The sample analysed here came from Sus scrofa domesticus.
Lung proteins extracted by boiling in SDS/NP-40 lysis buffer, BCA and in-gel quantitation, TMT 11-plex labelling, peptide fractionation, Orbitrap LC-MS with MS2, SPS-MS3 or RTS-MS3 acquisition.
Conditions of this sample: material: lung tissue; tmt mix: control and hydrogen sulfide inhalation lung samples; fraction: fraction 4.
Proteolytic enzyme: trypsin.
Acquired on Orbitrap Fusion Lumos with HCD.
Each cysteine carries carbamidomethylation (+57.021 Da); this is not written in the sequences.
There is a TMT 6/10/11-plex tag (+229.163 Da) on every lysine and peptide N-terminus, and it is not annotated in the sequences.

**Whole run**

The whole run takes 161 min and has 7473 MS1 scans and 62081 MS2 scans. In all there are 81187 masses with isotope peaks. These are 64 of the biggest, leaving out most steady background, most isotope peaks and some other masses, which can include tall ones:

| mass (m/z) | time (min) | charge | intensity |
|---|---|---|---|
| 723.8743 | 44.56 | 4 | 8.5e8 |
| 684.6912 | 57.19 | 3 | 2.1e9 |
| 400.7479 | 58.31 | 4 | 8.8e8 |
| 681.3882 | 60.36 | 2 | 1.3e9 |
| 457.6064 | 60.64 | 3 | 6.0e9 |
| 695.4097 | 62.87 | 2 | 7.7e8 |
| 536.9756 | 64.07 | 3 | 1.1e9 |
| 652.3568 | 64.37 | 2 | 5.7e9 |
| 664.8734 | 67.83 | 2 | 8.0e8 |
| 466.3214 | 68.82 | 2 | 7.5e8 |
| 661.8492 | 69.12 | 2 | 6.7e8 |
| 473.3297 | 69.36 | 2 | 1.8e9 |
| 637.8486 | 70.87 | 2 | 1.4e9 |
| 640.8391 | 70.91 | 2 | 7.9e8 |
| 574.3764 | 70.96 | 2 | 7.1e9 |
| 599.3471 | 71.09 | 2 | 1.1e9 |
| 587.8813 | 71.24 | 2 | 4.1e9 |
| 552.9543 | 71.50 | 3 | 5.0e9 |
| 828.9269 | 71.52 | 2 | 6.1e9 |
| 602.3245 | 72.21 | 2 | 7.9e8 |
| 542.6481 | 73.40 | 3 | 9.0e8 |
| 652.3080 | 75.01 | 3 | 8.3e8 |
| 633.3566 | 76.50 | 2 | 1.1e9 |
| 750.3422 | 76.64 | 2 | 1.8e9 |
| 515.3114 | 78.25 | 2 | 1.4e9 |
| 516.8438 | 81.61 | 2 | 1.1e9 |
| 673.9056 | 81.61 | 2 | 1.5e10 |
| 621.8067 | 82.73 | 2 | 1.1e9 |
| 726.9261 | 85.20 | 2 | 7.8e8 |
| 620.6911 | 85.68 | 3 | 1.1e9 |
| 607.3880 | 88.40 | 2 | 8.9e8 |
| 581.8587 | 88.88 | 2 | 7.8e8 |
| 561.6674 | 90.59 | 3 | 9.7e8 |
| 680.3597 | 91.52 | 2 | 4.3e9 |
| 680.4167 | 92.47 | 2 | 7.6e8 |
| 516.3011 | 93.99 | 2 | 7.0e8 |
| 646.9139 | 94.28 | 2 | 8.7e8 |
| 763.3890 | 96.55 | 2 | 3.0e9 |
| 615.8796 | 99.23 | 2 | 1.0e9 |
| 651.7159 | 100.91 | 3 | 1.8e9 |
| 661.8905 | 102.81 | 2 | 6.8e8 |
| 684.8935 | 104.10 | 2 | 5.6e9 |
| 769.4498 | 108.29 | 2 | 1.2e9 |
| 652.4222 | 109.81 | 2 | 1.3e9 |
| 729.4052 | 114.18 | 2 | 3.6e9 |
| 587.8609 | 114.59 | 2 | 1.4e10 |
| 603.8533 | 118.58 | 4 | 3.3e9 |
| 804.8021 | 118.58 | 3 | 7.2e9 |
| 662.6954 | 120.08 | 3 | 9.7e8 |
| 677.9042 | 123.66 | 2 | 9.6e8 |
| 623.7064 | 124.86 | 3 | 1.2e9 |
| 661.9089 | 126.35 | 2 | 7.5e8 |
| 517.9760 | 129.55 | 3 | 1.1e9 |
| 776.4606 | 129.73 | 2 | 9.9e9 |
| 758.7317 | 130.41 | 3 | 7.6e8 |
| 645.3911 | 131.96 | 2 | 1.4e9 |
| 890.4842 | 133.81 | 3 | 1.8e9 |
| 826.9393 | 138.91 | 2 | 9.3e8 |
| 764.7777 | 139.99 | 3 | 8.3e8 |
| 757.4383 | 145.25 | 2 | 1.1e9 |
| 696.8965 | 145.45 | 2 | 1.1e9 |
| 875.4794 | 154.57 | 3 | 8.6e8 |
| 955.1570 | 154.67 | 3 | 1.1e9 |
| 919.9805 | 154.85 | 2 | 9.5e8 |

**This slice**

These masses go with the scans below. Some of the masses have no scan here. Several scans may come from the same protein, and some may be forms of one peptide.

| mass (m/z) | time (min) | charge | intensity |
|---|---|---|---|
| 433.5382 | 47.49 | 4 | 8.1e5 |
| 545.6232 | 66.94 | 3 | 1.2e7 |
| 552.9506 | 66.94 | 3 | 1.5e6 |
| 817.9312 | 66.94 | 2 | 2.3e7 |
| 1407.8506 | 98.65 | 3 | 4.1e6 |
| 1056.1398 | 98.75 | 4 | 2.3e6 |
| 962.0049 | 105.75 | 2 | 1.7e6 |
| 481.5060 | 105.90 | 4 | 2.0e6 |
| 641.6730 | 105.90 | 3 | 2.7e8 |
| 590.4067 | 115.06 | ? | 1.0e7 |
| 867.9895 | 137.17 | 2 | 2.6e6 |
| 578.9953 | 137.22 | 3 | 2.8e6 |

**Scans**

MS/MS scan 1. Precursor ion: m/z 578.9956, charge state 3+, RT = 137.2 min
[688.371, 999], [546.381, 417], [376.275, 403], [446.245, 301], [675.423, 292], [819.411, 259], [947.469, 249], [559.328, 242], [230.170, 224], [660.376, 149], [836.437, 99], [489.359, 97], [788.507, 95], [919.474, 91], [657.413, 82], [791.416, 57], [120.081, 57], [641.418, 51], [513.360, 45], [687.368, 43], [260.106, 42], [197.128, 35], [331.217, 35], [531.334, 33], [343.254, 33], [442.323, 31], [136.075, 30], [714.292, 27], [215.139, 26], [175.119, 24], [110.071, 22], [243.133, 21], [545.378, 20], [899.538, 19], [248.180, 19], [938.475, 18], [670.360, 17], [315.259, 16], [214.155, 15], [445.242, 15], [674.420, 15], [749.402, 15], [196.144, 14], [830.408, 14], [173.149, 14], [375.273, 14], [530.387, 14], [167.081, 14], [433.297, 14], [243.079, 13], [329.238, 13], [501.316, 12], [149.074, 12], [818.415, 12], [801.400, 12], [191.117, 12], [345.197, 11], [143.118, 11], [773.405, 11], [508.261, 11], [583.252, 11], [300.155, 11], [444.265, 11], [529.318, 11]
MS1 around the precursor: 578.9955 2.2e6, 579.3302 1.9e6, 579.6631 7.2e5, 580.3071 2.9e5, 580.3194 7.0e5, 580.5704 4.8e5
Call: TDLEMQIEGLK
How sure: 99%
From: Keratin, type I cytoskeletal 16 (KRT16, P08779, Homo sapiens) (or a close relative), a common contaminant
Ion assignments:
y1 376.275
y2 489.359
y3 546.381
y4 675.423
y5 788.507
b1 331.217
b2 446.245
b3 559.328
b4 688.371
b5 819.411
b6 947.469
y4-H2O 657.413
y6-NH3 899.538
b4-H2O 670.360
b5-H2O 801.400
a3 531.334
a4 660.376
a5 791.416
a6 919.474
int. LE-CO 215.139
int. LE 243.133
int. MQ 260.106
int. IEG 300.155
whole tag 230.170

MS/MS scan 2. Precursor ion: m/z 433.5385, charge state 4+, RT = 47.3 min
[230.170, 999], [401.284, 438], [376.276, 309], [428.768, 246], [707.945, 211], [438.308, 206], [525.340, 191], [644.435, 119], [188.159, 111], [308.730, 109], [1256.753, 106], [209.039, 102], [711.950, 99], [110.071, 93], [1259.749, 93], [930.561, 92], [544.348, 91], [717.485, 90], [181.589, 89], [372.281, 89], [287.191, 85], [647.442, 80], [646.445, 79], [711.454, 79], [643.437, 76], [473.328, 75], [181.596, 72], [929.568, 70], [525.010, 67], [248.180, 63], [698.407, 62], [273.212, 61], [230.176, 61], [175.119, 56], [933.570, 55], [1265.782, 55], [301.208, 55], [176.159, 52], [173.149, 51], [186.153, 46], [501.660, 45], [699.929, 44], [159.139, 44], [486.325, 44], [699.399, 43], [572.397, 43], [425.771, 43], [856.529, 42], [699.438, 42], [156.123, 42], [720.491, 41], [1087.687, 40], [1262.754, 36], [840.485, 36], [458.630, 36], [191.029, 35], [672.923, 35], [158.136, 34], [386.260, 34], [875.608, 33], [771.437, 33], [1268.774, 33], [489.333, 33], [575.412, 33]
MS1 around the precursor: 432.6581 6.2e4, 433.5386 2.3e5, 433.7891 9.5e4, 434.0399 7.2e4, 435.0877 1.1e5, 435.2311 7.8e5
Call: GKPDAAKK
How sure: 95%
From: High mobility group protein B1 (HMGB1, P12682)
Ion assignments:
y1 376.276
y4 875.608
y4++ 438.308
y6 1087.687
y6++ 544.348
b1 287.191
b4 856.529
b4++ 428.768
whole tag 230.170

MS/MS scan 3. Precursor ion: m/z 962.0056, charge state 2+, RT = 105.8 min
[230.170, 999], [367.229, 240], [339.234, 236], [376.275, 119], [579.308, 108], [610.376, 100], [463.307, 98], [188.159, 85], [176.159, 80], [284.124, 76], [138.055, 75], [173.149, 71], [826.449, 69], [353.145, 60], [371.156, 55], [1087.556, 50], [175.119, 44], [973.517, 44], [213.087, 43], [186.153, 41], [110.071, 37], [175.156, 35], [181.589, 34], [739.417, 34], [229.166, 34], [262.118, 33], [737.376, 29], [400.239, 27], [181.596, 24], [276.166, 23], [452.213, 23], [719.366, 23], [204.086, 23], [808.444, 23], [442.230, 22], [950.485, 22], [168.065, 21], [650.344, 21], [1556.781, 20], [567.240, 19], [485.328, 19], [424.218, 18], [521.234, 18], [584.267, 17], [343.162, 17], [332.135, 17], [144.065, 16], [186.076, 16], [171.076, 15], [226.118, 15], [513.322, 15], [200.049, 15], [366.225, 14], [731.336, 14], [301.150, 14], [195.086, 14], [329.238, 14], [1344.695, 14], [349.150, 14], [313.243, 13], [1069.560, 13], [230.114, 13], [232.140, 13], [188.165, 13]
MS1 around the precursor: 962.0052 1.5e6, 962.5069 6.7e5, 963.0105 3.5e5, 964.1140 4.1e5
Call: HPDASVNFSEFSK
How sure: 99%
From: High mobility group protein B1 (HMGB1, P12682)
Ion assignments:
y1 376.275
y2 463.307
y3 610.376
y4 739.417
y5 826.449
y6 973.517
y7 1087.556
y10 1344.695
y12 1556.781
b1 367.229
b3 579.308
b4 650.344
b5 737.376
b7 950.485
y5-H2O 808.444
b5-H2O 719.366
a1 339.234
int. PDA 284.124
int. SVN 301.150
int. NFS 349.150
int. PDAS 371.156
int. PDASVN 584.267
immonium H 110.071
whole tag 230.170

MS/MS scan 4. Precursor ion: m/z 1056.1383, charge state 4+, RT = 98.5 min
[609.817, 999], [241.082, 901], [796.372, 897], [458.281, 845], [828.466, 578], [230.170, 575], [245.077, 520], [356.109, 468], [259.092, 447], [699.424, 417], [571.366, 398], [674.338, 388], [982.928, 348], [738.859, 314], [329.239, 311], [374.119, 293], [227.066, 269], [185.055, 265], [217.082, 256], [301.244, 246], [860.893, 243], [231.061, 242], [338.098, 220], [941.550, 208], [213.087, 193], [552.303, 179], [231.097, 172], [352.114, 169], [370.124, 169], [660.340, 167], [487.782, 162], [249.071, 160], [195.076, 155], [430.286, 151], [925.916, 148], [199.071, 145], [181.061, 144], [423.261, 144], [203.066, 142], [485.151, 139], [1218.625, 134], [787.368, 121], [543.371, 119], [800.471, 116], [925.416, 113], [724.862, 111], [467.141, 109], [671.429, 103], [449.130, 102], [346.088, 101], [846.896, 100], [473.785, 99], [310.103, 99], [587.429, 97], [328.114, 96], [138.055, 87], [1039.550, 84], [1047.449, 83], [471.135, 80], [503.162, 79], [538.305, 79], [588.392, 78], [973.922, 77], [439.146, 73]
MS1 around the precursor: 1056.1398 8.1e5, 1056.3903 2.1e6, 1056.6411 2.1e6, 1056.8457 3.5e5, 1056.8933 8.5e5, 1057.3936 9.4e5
Call: KEEEEDEEDEEDEEEEEDEEDEEEEEDDDD
How sure: 90%
From: High mobility group protein B1 (HMGB1, P12682)
Ion assignments:
y2 249.071
b1 587.429
b3++ 423.261
b4++ 487.782
b5++ 552.303
b6 1218.625
b6++ 609.817
b7++ 674.338
b8++ 738.859
b9++ 796.372
b10++ 860.893
b11++ 925.416
b12++ 982.928
b13++ 1047.449
y2-H2O 231.061
y3-H2O 346.088
b9-H2O++ 787.368
b12-H2O++ 973.922
int. EED-H2O 356.109
int. EED 374.119
int. EEED 503.162
whole tag 230.170
b11++ isotope 925.916

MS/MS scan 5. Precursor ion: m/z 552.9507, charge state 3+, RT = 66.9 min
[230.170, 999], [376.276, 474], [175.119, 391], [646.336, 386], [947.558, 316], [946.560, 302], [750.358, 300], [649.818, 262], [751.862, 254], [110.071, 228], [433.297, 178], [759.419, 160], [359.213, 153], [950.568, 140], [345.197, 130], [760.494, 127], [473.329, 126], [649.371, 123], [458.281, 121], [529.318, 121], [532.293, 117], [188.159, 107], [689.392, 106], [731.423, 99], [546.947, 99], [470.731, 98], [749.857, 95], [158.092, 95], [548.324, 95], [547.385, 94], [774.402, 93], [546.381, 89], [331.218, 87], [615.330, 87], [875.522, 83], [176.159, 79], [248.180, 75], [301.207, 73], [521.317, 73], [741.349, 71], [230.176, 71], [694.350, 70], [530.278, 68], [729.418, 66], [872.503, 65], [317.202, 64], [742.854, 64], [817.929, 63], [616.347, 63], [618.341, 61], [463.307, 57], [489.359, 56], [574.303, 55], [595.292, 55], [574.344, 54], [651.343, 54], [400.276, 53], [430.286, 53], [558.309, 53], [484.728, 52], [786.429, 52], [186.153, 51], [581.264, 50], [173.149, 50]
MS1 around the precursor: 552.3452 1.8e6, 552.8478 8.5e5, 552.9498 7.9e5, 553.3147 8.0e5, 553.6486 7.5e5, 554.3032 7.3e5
Call: EVASNSELVQSSR, carrying a sodium ion in place of a proton (+21.982 Da) at an undetermined site
How sure: 90%
From: Keratin, type I cytoskeletal 16 (KRT16, P08779, Homo sapiens) (or a close relative), a common contaminant
Ion assignments:
y1 175.119
y6 689.392
y6++ 345.197
y12++ 649.818
b1 359.213
b2 458.281
b3 529.318
b4 616.347
y1-NH3 158.092
a1 331.218
a2 430.286
p-H2O+++ 546.947
whole tag 230.170

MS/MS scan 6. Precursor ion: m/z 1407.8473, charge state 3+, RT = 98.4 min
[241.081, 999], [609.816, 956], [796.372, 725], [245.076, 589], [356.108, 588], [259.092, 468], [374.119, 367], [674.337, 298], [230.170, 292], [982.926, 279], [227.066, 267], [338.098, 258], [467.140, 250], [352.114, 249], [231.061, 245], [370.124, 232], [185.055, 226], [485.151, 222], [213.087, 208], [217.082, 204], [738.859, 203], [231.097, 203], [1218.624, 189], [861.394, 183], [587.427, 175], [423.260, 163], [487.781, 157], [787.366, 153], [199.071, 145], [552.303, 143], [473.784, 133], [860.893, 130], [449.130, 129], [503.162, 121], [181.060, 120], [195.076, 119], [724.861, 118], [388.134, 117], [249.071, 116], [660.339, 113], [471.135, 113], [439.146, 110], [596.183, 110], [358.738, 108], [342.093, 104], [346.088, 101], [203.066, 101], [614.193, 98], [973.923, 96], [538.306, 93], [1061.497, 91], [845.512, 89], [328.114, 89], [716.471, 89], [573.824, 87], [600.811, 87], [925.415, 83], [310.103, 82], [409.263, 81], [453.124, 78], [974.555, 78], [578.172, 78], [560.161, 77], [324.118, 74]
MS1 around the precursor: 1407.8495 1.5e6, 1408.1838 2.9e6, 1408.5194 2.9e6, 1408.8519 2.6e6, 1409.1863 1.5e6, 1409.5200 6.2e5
The same neutral mass as scan 4, in a different charge state and at about the same time. Recurring here: that scan's b6++, b7++, b8++, b9++, b10++, b11++, b12++ and y2.
Call: KEEEEDEEDEEDEEEEEDEEDEEEEEDDDD
How sure: 90%
From: High mobility group protein B1 (HMGB1, P12682)
Ion assignments:
y2 249.071
b1 587.427
b2 716.471
b2++ 358.738
b3 845.512
b3++ 423.260
b4 974.555
b4++ 487.781
b5++ 552.303
b6 1218.624
b6++ 609.816
b7++ 674.337
b8++ 738.859
b9++ 796.372
b10++ 860.893
b11++ 925.415
b12++ 982.926
y2-H2O 231.061
y3-H2O 346.088
b6-H2O++ 600.811
b9-H2O++ 787.366
b12-H2O++ 973.923
int. EED-H2O 356.108
int. EEE-H2O 370.124
int. EED 374.119
int. EEE 388.134
int. EEED 503.162
whole tag 230.170
b10++ isotope 861.394

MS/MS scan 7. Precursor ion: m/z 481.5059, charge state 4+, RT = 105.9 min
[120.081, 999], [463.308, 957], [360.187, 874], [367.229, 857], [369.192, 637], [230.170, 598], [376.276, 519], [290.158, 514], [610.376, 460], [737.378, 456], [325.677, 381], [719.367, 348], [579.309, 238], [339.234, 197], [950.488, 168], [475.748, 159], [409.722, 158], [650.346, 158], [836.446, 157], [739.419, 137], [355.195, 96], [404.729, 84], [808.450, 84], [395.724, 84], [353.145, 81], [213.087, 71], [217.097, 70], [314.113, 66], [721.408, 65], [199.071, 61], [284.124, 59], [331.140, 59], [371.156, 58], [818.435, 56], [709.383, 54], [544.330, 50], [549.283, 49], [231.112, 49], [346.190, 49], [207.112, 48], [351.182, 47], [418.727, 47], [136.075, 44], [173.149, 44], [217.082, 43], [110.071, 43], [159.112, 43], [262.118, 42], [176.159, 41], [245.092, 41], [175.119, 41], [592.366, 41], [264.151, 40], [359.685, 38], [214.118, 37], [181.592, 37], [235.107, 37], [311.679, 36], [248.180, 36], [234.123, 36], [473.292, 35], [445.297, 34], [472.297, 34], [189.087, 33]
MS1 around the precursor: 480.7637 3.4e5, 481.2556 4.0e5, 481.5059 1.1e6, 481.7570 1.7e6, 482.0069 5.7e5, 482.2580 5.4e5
Same neutral mass as scan 3, at another charge and at about the same time. The peaks in common include scan 3's b3, b4, b5, b7, y1, y2, y3 and y4.
Call: HPDASVNFSEFSK
How sure: 99%
From: High mobility group protein B1 (HMGB1, P12682)
Ion assignments:
y1 376.276
y2 463.308
y3 610.376
y4 739.419
b1 367.229
b3 579.309
b3++ 290.158
b4 650.346
b4++ 325.677
b5 737.378
b5++ 369.192
b6 836.446
b6++ 418.727
b7 950.488
b7++ 475.748
b8++ 549.283
y2-H2O 445.297
y3-H2O 592.366
y4-H2O 721.408
b5-H2O 719.367
b5-H2O++ 360.187
b6-H2O 818.435
b6-H2O++ 409.722
a1 339.234
a5 709.383
a6 808.450
int. SE-CO 189.087
int. SE-H2O 199.071
int. FS-CO 207.112
int. PD 213.087
int. VN 214.118
int. SE 217.082
int. FS-H2O 217.097
int. NF-CO 234.123
int. FS 235.107
int. NF 262.118
int. PDA 284.124
int. PDAS 371.156
immonium H 110.071
immonium F 120.081
whole tag 230.170

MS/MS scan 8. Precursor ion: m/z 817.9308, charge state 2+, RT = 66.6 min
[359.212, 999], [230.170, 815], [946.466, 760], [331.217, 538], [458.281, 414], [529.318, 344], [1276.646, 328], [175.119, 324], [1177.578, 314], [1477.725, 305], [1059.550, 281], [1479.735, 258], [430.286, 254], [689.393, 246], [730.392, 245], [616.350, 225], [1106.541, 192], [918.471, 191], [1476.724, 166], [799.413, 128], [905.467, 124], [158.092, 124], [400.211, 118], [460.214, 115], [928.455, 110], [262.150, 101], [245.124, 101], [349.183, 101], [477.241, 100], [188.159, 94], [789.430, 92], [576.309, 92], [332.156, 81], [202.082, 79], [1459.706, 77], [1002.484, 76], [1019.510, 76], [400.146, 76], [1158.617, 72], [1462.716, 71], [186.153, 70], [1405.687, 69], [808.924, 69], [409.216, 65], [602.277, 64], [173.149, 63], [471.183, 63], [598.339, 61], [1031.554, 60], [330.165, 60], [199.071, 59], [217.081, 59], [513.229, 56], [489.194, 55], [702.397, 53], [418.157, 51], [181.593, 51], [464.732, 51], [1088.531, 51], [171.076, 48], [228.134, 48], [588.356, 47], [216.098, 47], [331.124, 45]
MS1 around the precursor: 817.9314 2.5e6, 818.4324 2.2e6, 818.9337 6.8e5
Relative to scan 5, this peptide measures about 21.98 Da lighter. Recurring here: that scan's b1, b2, b3, b4, y1 and y6.
Call: EVASNSELVQSSR
How sure: 99%
From: Keratin, type I cytoskeletal 16 (KRT16, P08779, Homo sapiens) (or a close relative), a common contaminant
Ion assignments:
y1 175.119
y2 262.150
y3 349.183
y4 477.241
y5 576.309
y6 689.393
y8 905.467
y9 1019.510
y10 1106.541
y11 1177.578
y12 1276.646
b1 359.212
b2 458.281
b3 529.318
b4 616.350
b5 730.392
b7 946.466
b8 1059.550
b9 1158.617
y1-NH3 158.092
y2-NH3 245.124
y3-NH3 332.156
y4-NH3 460.214
y9-NH3 1002.484
y10-H2O 1088.531
b4-H2O 598.339
b6-H2O 799.413
b7-H2O 928.455
a1 331.217
a2 430.286
a4 588.356
a5 702.397
a7 918.471
a8 1031.554
p-H2O++ 808.924
int. SE-H2O 199.071
int. SN 202.082
int. QS 216.098
int. SE 217.081
int. VQ 228.134
int. SEL 330.165
int. NSE 331.124
int. SNSE 418.157
whole tag 230.170

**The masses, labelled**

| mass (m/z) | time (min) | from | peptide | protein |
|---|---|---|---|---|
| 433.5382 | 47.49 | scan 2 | GKPDAAKK | HMGB1 |
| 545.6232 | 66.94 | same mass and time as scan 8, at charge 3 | EVASNSELVQSSR | KRT16 of Homo sapiens (or a close relative), a contaminant |
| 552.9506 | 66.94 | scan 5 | EVASNSELVQSSR plus a sodium ion in place of a proton (+21.982 Da), site not determined | KRT16 of Homo sapiens (or a close relative), a contaminant |
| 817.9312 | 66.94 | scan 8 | EVASNSELVQSSR | KRT16 of Homo sapiens (or a close relative), a contaminant |
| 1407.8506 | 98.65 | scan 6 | KEEEEDEEDEEDEEEEEDEEDEEEEEDDDD | HMGB1 |
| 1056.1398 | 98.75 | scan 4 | KEEEEDEEDEEDEEEEEDEEDEEEEEDDDD | HMGB1 |
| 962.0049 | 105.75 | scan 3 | HPDASVNFSEFSK | HMGB1 |
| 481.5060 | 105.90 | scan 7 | HPDASVNFSEFSK | HMGB1 |
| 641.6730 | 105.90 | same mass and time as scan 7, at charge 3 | HPDASVNFSEFSK | HMGB1 |
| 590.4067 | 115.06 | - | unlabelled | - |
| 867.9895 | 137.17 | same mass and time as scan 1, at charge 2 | TDLEMQIEGLK | KRT16 of Homo sapiens (or a close relative), a contaminant |
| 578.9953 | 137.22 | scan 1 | TDLEMQIEGLK | KRT16 of Homo sapiens (or a close relative), a contaminant |

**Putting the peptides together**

- Scans 1, 5 and 8: 2 peptides of Keratin, type I cytoskeletal 16 (KRT16, P08779, Homo sapiens), a common contaminant. These scans cover residues 235-245 and 318-330 of its 473 residues.
- Scans 2, 3, 4, 6 and 7: 3 peptides of High mobility group protein B1 (HMGB1, P12682). These scans cover residues 31-43, 166-173 and 185-214 of its 215 residues.